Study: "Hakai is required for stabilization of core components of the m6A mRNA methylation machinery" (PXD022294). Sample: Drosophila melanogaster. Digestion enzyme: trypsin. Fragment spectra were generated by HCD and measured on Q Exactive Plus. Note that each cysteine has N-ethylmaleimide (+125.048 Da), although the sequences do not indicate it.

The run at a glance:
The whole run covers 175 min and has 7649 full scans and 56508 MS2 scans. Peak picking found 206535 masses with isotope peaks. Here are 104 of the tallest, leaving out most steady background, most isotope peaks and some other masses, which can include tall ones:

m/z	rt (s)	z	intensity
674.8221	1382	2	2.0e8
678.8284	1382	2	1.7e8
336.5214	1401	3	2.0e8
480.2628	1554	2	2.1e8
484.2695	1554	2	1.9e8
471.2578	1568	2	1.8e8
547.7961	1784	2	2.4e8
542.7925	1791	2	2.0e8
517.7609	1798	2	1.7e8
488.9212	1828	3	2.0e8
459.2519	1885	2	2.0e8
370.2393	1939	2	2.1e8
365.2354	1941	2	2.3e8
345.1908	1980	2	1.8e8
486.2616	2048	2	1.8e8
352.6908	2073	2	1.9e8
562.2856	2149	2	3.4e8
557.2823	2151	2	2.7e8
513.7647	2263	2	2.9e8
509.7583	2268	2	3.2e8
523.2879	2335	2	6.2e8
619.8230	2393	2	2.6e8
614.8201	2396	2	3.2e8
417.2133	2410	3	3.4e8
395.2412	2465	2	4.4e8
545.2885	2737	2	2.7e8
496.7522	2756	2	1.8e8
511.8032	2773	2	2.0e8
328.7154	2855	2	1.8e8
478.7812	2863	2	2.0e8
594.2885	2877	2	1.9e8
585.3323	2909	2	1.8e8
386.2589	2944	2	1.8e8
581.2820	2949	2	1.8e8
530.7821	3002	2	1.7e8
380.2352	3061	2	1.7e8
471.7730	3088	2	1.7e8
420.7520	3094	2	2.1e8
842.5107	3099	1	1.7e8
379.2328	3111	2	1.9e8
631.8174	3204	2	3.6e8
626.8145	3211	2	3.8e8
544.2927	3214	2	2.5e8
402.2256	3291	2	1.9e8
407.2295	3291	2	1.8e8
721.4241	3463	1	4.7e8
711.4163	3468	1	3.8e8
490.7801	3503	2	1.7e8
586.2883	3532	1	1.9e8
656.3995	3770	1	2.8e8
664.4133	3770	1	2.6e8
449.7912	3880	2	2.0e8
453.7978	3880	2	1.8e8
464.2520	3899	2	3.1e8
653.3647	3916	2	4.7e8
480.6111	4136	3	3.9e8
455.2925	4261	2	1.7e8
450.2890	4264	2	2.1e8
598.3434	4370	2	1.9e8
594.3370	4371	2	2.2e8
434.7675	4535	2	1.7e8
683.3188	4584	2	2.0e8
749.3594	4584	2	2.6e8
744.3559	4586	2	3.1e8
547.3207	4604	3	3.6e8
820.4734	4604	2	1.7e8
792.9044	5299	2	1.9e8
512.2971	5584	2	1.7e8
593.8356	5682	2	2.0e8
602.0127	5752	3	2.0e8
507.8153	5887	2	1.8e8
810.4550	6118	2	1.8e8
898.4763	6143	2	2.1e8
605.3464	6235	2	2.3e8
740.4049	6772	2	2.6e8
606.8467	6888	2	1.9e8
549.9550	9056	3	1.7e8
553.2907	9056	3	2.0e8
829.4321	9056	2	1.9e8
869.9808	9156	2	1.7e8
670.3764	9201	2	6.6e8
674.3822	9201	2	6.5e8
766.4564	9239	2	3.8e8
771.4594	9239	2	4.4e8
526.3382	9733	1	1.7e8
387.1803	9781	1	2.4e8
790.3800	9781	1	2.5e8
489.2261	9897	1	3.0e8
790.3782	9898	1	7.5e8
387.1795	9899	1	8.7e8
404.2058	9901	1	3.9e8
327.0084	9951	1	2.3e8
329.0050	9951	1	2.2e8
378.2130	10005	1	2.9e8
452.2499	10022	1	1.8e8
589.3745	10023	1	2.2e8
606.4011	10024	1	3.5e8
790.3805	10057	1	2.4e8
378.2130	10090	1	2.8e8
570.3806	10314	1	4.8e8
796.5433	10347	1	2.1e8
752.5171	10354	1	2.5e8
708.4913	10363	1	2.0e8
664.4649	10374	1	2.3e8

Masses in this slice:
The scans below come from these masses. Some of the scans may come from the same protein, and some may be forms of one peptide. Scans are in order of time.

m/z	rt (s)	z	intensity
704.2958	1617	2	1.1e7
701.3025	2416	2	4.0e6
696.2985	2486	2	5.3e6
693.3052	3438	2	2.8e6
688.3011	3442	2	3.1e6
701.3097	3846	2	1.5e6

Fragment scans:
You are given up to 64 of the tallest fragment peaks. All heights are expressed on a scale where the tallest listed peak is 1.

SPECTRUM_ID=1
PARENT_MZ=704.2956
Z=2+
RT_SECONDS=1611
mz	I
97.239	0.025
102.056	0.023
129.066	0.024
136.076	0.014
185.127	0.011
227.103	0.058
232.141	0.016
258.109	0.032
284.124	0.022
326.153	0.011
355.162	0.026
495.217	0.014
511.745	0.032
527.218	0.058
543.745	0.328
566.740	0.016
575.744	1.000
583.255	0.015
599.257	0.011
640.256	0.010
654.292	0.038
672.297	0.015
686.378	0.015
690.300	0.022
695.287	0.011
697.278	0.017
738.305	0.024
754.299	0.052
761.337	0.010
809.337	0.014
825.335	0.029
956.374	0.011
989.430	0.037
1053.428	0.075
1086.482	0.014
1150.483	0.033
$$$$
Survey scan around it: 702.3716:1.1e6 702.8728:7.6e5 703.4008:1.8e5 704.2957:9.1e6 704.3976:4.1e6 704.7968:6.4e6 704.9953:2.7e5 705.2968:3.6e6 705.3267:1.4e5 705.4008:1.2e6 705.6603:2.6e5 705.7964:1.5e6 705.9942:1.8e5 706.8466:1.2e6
Marked peaks:
* 232.141 = y2 +GR
* 640.256 = y6
* 697.278 = y7 +G
* 754.299 = y8 +G
* 825.335 = y9 +A
* 956.374 = y10 +M
* 1053.428 = y11 +P
* 527.218 = y11++
* 1150.483 = y12 +P
* 575.744 = y12++
* 129.066 = b2 +AG
* 258.109 = b3 +E
* 355.162 = b4 +P
* 583.255 = b6 +PM
* 654.292 = b7 +A
* 690.300 = y8-CH4SO
* 761.337 = y9-CH4SO
* 989.430 = y11-CH4SO
* 495.217 = y11-CH4SO++
* 1086.482 = y12-CH4SO
* 543.745 = y12-CH4SO++
* 672.297 = precursor-CH4SO++
* 695.287 = precursor-H2O++
* 227.103 = EP internal
* 284.124 = GEP internal
* 326.153 = PPM internal
* 102.056 = imm E
Peptide: AGEPPMAGGGM(+15.99)GM(+15.99)GR (prob. 99%)

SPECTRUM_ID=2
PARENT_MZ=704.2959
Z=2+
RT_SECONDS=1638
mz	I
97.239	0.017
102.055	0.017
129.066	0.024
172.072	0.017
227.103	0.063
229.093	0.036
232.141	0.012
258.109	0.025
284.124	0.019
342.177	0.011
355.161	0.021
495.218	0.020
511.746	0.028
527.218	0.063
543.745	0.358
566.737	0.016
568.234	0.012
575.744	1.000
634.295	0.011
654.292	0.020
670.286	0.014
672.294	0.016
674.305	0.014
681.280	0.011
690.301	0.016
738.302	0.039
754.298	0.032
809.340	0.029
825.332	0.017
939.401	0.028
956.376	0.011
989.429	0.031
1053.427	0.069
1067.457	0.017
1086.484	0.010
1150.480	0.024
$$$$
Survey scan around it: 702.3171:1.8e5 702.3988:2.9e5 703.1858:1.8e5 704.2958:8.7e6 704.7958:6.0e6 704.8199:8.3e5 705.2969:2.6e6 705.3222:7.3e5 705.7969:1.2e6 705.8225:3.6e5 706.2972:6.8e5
Same precursor as scan 1 and at about the same time. A modification may sit on another residue here, which would move the fragments between the two sites. Shared peaks include scan 1's b3, b4, y2, y10, y11, y11++, y12 and y12++.
Marked peaks:
* 232.141 = y2 +GR
* 681.280 = y7
* 738.302 = y8 +G
* 809.340 = y9 +A
* 956.376 = y10 +M(+15.99)
* 1053.427 = y11 +P
* 527.218 = y11++
* 1150.480 = y12 +P
* 575.744 = y12++
* 129.066 = b2 +AG
* 258.109 = b3 +E
* 355.161 = b4 +P
* 670.286 = b7 +PM(+15.99)A
* 674.305 = y8-CH4SO
* 989.429 = y11-CH4SO
* 495.218 = y11-CH4SO++
* 1086.484 = y12-CH4SO
* 543.745 = y12-CH4SO++
* 672.294 = precursor-CH4SO++
* 172.072 = GGG internal
* 227.103 = EP internal
* 284.124 = GEP internal
* 102.055 = imm E
Peptide: AGEPPM(+15.99)AGGGM(+15.99)GMGR (prob. 55%) or AGEPPM(+15.99)AGGGMGM(+15.99)GR (prob. 40%)

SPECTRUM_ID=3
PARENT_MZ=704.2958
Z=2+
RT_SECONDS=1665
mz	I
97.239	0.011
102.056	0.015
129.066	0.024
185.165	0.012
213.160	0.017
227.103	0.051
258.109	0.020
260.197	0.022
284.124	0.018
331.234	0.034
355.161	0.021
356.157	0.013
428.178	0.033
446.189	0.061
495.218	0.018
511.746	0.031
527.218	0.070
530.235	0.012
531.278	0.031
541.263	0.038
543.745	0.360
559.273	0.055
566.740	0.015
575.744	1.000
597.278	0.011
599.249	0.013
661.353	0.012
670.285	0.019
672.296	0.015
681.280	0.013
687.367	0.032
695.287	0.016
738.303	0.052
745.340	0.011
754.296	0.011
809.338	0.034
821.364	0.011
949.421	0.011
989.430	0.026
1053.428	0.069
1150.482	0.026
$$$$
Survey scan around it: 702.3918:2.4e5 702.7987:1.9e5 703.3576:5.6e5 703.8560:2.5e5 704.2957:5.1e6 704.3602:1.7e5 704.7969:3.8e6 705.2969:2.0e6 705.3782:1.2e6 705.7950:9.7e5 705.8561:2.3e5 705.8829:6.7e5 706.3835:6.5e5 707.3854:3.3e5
Same precursor as scan 1. A modification may sit on another residue here, which would move the fragments between the two sites. The peaks in common include that scan's b2, b3, b4, y11, y11++, y12 and y12++.
Marked peaks:
* 681.280 = y7
* 738.303 = y8 +G
* 809.338 = y9 +A
* 1053.428 = y11 +PM(+15.99)
* 527.218 = y11++
* 1150.482 = y12 +P
* 575.744 = y12++
* 129.066 = b2 +AG
* 258.109 = b3 +E
* 355.161 = b4 +P
* 599.249 = b6 +PM(+15.99)
* 670.285 = b7 +A
* 745.340 = y9-CH4SO
* 989.430 = y11-CH4SO
* 495.218 = y11-CH4SO++
* 543.745 = y12-CH4SO++
* 672.296 = precursor-CH4SO++
* 695.287 = precursor-H2O++
* 227.103 = EP internal
* 284.124 = GEP internal
* 102.056 = imm E
Peptide: AGEPPM(+15.99)AGGGM(+15.99)GMGR (prob. 50%) or AGEPPM(+15.99)AGGGMGM(+15.99)GR (prob. 40%)

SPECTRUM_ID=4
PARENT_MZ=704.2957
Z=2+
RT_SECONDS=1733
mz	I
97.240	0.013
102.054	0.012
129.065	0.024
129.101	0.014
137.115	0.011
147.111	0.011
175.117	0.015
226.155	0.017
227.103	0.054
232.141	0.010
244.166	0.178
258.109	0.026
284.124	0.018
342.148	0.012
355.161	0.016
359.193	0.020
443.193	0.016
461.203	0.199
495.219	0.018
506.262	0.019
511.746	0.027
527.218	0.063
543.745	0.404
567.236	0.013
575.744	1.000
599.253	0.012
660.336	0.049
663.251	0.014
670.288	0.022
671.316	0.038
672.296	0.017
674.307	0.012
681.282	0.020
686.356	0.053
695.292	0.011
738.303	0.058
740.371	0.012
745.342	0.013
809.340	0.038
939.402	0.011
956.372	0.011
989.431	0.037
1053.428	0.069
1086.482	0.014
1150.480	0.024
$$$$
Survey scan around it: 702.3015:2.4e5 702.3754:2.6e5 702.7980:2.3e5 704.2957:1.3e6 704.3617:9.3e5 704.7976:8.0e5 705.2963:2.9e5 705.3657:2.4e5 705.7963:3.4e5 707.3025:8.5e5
Same precursor as scan 1, but 2 min later. A modification may sit on another residue here, which would move the fragments between the two sites. Shared peaks include scan 1's b3, b4, y2, y10, y11, y11++, y12 and y12++.
Marked peaks:
* 175.117 = y1 +R
* 232.141 = y2 +G
* 567.236 = y5 +M(+15.99)GM
* 681.282 = y7 +GG
* 738.303 = y8 +G
* 809.340 = y9 +A
* 956.372 = y10 +M(+15.99)
* 1053.428 = y11 +P
* 527.218 = y11++
* 1150.480 = y12 +P
* 575.744 = y12++
* 129.065 = b2 +AG
* 258.109 = b3 +E
* 355.161 = b4 +P
* 599.253 = b6 +PM(+15.99)
* 670.288 = b7 +A
* 674.307 = y8-CH4SO
* 745.342 = y9-CH4SO
* 989.431 = y11-CH4SO
* 495.219 = y11-CH4SO++
* 1086.482 = y12-CH4SO
* 543.745 = y12-CH4SO++
* 672.296 = precursor-CH4SO++
* 695.292 = precursor-H2O++
* 227.103 = EP internal
* 284.124 = GEP internal
* 342.148 = PPM(+15.99) internal
* 102.054 = imm E
Peptide: AGEPPM(+15.99)AGGGM(+15.99)GMGR (prob. 50%) or AGEPPM(+15.99)AGGGMGM(+15.99)GR (prob. 45%)

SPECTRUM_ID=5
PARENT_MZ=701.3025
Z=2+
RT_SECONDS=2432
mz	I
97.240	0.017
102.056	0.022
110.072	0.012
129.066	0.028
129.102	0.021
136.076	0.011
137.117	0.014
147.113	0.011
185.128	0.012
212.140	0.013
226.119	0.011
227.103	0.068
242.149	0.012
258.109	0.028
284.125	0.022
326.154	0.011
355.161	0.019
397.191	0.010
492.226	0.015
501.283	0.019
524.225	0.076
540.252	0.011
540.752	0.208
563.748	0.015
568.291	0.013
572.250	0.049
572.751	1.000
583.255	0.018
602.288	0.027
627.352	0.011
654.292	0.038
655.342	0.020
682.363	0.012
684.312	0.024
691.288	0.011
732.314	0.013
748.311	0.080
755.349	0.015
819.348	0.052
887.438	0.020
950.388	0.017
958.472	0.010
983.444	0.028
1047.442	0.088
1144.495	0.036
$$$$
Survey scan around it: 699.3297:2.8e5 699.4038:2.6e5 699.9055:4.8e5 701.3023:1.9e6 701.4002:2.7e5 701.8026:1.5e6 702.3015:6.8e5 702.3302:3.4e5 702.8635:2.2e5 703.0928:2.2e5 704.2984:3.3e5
Relative to scan 1, this peptide measures about 5.99 Da lighter. Shared peaks include scan 1's b2, b3, b4, b6 and b7. Shifted by that mass: that scan's y7 to 691.288, y8 to 748.311, y9 to 819.348, y10 to 950.388, y11 to 1047.442.
Marked peaks:
* 185.128 = y1 +R(+10.01)
* 242.149 = y2 +G
* 691.288 = y7
* 748.311 = y8 +G
* 819.348 = y9 +A
* 950.388 = y10 +M
* 1047.442 = y11 +P
* 524.225 = y11++
* 1144.495 = y12 +P
* 572.751 = y12++
* 129.066 = b2 +AG
* 258.109 = b3 +E
* 355.161 = b4 +P
* 583.255 = b6 +PM
* 654.292 = b7 +A
* 684.312 = y8-CH4SO
* 755.349 = y9-CH4SO
* 983.444 = y11-CH4SO
* 492.226 = y11-CH4SO++
* 540.752 = y12-CH4SO++
* 227.103 = EP internal
* 284.125 = GEP internal
* 326.154 = PPM internal
* 397.191 = PPMA internal
* 102.056 = imm E
Peptide: AGEPPMAGGGM(+15.99)GMGR(+10.01) (prob. 50%) or AGEPPMAGGGMGM(+15.99)GR(+10.01) (prob. 45%)

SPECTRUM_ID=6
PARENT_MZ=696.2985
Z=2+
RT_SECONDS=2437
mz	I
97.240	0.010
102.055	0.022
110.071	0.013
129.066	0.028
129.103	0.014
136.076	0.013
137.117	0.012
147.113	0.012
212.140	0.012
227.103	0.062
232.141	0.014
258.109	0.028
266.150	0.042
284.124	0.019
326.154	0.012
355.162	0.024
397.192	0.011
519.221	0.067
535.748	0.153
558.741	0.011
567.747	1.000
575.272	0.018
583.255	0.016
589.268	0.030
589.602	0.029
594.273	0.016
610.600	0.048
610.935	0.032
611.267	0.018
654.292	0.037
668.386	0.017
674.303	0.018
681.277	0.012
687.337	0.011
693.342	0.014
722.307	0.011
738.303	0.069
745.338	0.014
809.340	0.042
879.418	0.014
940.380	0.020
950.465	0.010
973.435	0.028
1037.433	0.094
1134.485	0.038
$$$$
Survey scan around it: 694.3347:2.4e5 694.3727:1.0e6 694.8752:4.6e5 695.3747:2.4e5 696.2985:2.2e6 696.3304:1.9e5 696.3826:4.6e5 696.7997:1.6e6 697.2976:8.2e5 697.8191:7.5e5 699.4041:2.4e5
Compared with scan 1, this peptide measures about 15.99 Da lighter. Recurring here: that scan's b2, b3, b4, b6, b7 and y2. Shifted by that mass: scan 1's y7 to 681.277, y8 to 738.303, y9 to 809.340, y10 to 940.380, y11 to 1037.433.
Marked peaks:
* 232.141 = y2 +GR
* 681.277 = y7
* 738.303 = y8 +G
* 809.340 = y9 +A
* 940.380 = y10 +M
* 1037.433 = y11 +P
* 519.221 = y11++
* 1134.485 = y12 +P
* 567.747 = y12++
* 129.066 = b2 +AG
* 258.109 = b3 +E
* 355.162 = b4 +P
* 583.255 = b6 +PM
* 654.292 = b7 +A
* 674.303 = y8-CH4SO
* 745.338 = y9-CH4SO
* 973.435 = y11-CH4SO
* 535.748 = y12-CH4SO++
* 227.103 = EP internal
* 284.124 = GEP internal
* 326.154 = PPM internal
* 397.192 = PPMA internal
* 102.055 = imm E
Peptide: AGEPPMAGGGM(+15.99)GMGR (prob. 55%) or AGEPPMAGGGMGM(+15.99)GR (prob. 45%)

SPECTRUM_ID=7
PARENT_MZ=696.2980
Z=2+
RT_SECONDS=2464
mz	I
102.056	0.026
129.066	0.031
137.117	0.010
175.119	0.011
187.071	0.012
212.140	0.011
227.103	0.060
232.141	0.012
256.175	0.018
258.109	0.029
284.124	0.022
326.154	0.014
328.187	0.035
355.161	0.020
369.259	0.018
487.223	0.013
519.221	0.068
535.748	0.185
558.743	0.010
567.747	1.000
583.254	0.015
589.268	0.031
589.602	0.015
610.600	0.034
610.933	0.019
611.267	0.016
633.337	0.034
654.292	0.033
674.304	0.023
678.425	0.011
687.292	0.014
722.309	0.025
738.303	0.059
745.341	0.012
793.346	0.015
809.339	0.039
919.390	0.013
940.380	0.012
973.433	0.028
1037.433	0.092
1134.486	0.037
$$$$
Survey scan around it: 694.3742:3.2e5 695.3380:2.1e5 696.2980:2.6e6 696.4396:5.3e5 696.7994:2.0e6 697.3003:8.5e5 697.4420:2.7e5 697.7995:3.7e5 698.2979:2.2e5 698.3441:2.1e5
Compared with scan 1, the neutral mass is about 16.00 Da lighter. The peaks in common include that scan's b2, b3, b4, b6, b7 and y2. Moved by the same mass, divided by the ion's charge: that scan's y8 to 738.303, y9 to 809.339, y10 to 940.380, y11 to 1037.433, y11++ to 519.221.
Marked peaks:
* 175.119 = y1 +R
* 232.141 = y2 +G
* 738.303 = y8
* 809.339 = y9 +A
* 940.380 = y10 +M
* 1037.433 = y11 +P
* 519.221 = y11++
* 1134.486 = y12 +P
* 567.747 = y12++
* 129.066 = b2 +AG
* 258.109 = b3 +E
* 355.161 = b4 +P
* 583.254 = b6 +PM
* 654.292 = b7 +A
* 674.304 = y8-CH4SO
* 745.341 = y9-CH4SO
* 973.433 = y11-CH4SO
* 487.223 = y11-CH4SO++
* 535.748 = y12-CH4SO++
* 687.292 = precursor-H2O++
* 187.071 = GE internal
* 227.103 = EP internal
* 284.124 = GEP internal
* 326.154 = PPM internal
* 102.056 = imm E
Peptide: AGEPPMAGGGM(+15.99)GMGR (prob. 55%) or AGEPPMAGGGMGM(+15.99)GR (prob. 40%)

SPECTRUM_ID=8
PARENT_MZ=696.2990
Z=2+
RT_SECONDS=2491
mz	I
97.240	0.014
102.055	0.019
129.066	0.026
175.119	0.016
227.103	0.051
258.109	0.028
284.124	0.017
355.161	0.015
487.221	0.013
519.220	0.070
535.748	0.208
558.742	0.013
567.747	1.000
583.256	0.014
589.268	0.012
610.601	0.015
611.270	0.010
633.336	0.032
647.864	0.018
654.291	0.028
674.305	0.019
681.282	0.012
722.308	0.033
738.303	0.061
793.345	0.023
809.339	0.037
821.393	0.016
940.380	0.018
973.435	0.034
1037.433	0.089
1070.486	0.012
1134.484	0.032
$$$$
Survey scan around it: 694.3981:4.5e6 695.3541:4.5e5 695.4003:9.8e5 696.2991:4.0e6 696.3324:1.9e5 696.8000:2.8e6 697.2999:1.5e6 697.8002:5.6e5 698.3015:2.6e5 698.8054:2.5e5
Against scan 1, the neutral mass is about 15.99 Da lighter. The peaks in common include scan 1's b2, b3, b4, b6 and b7. Moved by the same mass: that scan's y7 to 681.282, y8 to 738.303, y9 to 809.339, y10 to 940.380, y11 to 1037.433.
Marked peaks:
* 175.119 = y1 +R
* 681.282 = y7
* 738.303 = y8 +G
* 809.339 = y9 +A
* 940.380 = y10 +M
* 1037.433 = y11 +P
* 519.220 = y11++
* 1134.484 = y12 +P
* 567.747 = y12++
* 129.066 = b2 +AG
* 258.109 = b3 +E
* 355.161 = b4 +P
* 583.256 = b6 +PM
* 654.291 = b7 +A
* 674.305 = y8-CH4SO
* 973.435 = y11-CH4SO
* 487.221 = y11-CH4SO++
* 1070.486 = y12-CH4SO
* 535.748 = y12-CH4SO++
* 227.103 = EP internal
* 284.124 = GEP internal
* 102.055 = imm E
Peptide: AGEPPMAGGGM(+15.99)GMGR (prob. 55%) or AGEPPMAGGGMGM(+15.99)GR (prob. 45%)

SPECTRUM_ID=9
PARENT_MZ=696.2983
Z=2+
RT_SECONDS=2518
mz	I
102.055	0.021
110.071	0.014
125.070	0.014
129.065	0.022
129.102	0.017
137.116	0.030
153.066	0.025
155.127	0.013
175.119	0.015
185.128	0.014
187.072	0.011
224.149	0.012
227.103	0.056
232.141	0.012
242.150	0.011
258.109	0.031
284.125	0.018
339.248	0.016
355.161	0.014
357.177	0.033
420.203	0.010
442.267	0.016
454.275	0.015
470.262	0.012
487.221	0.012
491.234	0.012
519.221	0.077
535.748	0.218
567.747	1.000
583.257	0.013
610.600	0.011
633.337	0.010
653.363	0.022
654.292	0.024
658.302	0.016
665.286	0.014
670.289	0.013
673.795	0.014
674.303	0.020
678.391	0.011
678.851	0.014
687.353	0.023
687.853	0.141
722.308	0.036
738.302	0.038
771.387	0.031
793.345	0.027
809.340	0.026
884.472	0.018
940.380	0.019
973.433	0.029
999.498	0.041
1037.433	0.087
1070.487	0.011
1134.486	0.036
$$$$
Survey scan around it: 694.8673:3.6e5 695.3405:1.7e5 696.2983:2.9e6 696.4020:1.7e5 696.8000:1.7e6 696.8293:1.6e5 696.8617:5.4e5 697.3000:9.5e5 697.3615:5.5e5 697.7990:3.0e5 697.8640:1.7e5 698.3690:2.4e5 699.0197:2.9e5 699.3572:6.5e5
Relative to scan 1, the neutral mass is about 15.99 Da lighter. Recurring here: that scan's b2, b3, b4 and y2. Shifted by that mass, divided by the ion's charge: that scan's y10 to 940.380, y11 to 1037.433, y11++ to 519.221, y12 to 1134.486, y12++ to 567.747.
Marked peaks:
* 175.119 = y1 +R
* 232.141 = y2 +G
* 420.203 = y4 +GM
* 665.286 = y7 +GGM
* 722.308 = y8 +G
* 793.345 = y9 +A
* 940.380 = y10 +M(+15.99)
* 1037.433 = y11 +P
* 519.221 = y11++
* 1134.486 = y12 +P
* 567.747 = y12++
* 129.065 = b2 +AG
* 258.109 = b3 +E
* 355.161 = b4 +P
* 670.289 = b7 +PM(+15.99)A
* 973.433 = y11-CH4SO
* 487.221 = y11-CH4SO++
* 1070.487 = y12-CH4SO
* 535.748 = y12-CH4SO++
* 187.072 = GE internal
* 227.103 = EP internal
* 284.125 = GEP internal
* 102.055 = imm E
Peptide: AGEPPM(+15.99)AGGGMGMGR (prob. 75%) or AGEPPMAGGGM(+15.99)GMGR (prob. 20%)

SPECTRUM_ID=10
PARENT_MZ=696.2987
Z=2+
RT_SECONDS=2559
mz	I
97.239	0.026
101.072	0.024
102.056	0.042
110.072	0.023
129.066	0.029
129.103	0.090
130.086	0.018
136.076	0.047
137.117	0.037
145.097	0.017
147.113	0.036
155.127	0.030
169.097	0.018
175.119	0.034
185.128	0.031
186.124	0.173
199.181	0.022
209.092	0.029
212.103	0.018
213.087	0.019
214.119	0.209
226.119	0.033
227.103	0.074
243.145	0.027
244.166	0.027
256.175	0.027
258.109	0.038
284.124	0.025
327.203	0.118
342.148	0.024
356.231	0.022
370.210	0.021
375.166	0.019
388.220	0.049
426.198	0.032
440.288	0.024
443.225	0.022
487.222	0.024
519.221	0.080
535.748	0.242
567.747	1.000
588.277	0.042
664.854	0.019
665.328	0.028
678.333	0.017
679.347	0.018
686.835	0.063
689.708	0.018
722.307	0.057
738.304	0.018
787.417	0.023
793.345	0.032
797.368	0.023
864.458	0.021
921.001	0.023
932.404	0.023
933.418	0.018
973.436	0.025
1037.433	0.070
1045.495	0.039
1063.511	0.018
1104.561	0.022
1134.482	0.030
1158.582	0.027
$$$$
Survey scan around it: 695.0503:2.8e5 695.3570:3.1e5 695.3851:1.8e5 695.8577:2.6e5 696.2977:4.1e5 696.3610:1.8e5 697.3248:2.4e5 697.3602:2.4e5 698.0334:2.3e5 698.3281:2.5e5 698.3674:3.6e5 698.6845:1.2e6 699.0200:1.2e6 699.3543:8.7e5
Against scan 1, the neutral mass is about 15.99 Da lighter. Shared peaks include scan 1's b2 and b3. Moved by the same mass, divided by the ion's charge: that scan's y11 to 1037.433, y11++ to 519.221, y12 to 1134.482, y12++ to 567.747.
Marked peaks:
* 175.119 = y1 +R
* 722.307 = y8
* 793.345 = y9 +A
* 1037.433 = y11 +PM(+15.99)
* 519.221 = y11++
* 1134.482 = y12 +P
* 567.747 = y12++
* 129.066 = b2 +AG
* 258.109 = b3 +E
* 973.436 = y11-CH4SO
* 487.222 = y11-CH4SO++
* 535.748 = y12-CH4SO++
* 101.072 = a2
* 284.124 = GEP internal
* 342.148 = PPM(+15.99) internal
* 102.056 = imm E
Peptide: AGEPPM(+15.99)AGGGMGMGR (prob. 90%)

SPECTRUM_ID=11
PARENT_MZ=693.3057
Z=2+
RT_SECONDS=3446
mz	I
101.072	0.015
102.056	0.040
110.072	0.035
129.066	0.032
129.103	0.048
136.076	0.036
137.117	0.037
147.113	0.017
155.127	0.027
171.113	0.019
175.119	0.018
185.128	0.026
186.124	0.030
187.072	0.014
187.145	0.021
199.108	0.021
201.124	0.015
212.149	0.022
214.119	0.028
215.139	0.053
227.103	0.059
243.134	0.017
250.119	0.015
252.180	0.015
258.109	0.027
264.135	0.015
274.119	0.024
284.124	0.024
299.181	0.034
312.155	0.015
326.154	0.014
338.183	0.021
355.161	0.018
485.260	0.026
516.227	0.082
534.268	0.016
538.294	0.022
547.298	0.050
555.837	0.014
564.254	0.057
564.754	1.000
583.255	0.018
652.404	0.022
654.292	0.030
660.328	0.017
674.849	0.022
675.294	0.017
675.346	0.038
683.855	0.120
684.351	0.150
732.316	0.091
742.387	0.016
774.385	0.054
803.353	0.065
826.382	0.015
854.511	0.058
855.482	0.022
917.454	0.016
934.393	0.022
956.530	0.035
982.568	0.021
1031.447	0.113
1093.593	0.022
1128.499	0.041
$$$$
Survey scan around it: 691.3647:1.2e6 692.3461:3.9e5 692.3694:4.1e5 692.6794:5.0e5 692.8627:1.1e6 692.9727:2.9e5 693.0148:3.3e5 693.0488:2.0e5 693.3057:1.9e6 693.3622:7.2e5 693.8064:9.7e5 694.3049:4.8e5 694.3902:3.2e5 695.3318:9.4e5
Compared with scan 10, the neutral mass is about 5.99 Da lighter. Shared peaks include scan 10's b2 and b3. Shifted by that mass, divided by the ion's charge: that scan's y11 to 1031.447, y11++ to 516.227, y12 to 1128.499, y12++ to 564.754.
Marked peaks:
* 185.128 = y1 +R(+10.01)
* 675.294 = y7
* 732.316 = y8 +G
* 803.353 = y9 +A
* 934.393 = y10 +M
* 1031.447 = y11 +P
* 516.227 = y11++
* 1128.499 = y12 +P
* 564.754 = y12++
* 129.066 = b2 +AG
* 258.109 = b3 +E
* 355.161 = b4 +P
* 583.255 = b6 +PM
* 654.292 = b7 +A
* 101.072 = a2
* 187.072 = GE internal
* 199.108 = EP-CO internal
* 227.103 = EP internal
* 284.124 = GEP internal
* 326.154 = PPM internal
* 102.056 = imm E
Peptide: AGEPPMAGGGMGMGR(+10.01) (prob. 99%)

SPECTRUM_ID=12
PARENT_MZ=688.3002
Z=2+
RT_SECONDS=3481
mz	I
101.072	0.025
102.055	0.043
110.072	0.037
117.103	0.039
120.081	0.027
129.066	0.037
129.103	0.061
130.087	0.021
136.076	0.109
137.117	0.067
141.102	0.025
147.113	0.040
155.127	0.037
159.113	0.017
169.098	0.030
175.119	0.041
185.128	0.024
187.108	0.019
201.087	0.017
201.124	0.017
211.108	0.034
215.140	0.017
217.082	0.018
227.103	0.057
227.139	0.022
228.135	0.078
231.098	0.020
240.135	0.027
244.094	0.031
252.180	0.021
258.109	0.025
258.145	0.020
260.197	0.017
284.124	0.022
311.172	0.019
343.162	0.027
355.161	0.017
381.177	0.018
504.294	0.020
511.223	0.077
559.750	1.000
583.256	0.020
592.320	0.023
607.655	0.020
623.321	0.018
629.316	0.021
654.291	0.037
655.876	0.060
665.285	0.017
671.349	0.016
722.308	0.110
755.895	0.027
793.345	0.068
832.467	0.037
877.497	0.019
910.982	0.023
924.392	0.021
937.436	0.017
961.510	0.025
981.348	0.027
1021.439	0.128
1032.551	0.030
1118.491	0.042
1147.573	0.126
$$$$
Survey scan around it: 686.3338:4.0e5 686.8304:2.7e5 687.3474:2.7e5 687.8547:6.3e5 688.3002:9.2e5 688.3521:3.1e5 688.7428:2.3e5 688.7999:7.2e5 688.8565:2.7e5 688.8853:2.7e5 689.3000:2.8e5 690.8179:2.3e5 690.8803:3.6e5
Against scan 11, this peptide measures about 10.01 Da lighter. Recurring here: scan 11's b2, b3, b4, b6 and b7. Moved by the same mass: that scan's y1 to 175.119, y7 to 665.285, y8 to 722.308, y9 to 793.345, y10 to 924.392.
Marked peaks:
* 175.119 = y1 +R
* 665.285 = y7
* 722.308 = y8 +G
* 793.345 = y9 +A
* 924.392 = y10 +M
* 1021.439 = y11 +P
* 511.223 = y11++
* 1118.491 = y12 +P
* 559.750 = y12++
* 129.066 = b2 +AG
* 258.109 = b3 +E
* 355.161 = b4 +P
* 583.256 = b6 +PM
* 654.291 = b7 +A
* 101.072 = a2
* 227.103 = EP internal
* 284.124 = GEP internal
* 381.177 = GEPP internal
* 102.055 = imm E
Peptide: AGEPPMAGGGMGMGR (prob. 99%)

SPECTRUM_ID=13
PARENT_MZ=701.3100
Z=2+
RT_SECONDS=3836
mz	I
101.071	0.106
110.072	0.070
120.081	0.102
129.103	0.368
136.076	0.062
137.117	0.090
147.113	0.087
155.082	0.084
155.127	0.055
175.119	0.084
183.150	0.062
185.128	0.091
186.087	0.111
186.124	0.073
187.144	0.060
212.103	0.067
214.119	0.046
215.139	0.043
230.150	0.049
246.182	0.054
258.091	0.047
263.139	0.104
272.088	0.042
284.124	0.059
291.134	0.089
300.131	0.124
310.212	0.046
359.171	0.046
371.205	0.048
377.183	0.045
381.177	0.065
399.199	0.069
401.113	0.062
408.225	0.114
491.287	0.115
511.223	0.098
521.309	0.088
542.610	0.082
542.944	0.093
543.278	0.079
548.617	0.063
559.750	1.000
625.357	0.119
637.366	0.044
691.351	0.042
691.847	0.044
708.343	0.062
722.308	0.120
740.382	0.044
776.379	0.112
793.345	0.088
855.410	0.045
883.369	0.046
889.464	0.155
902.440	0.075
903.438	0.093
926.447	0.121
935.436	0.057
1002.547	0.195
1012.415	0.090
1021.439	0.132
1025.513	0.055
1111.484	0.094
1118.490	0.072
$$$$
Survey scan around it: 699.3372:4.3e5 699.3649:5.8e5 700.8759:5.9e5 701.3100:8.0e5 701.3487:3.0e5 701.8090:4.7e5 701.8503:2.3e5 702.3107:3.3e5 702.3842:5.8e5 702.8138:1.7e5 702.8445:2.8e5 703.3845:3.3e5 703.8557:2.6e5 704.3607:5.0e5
Marked peaks:
* 175.119 = y1 +R
* 722.308 = y8
* 793.345 = y9 +A
* 1021.439 = y11 +PM
* 511.223 = y11++
* 1118.490 = y12 +P
* 559.750 = y12++
* 155.082 = b2 +(+26.02)-AG
* 284.124 = b3 +E
* 381.177 = b4 +P
* 186.087 = AGG internal
Peptide: (+26.02)-AGEPPMAGGGMGMGR (prob. 40%) or other (prob. 60%)

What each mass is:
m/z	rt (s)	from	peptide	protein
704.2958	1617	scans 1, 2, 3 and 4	AGEPPMAGGGM(+15.99)GM(+15.99)GR	CCT7
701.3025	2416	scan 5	AGEPPMAGGGM(+15.99)GMGR(+10.01) (site uncertain)	CCT7
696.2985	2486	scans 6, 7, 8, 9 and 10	AGEPPM(+15.99)AGGGMGMGR	CCT7
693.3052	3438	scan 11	AGEPPMAGGGMGMGR(+10.01)	CCT7
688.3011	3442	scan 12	AGEPPMAGGGMGMGR	CCT7
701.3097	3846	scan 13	(+26.02)-AGEPPMAGGGMGMGR (only a guess)	CCT7, if the peptide is right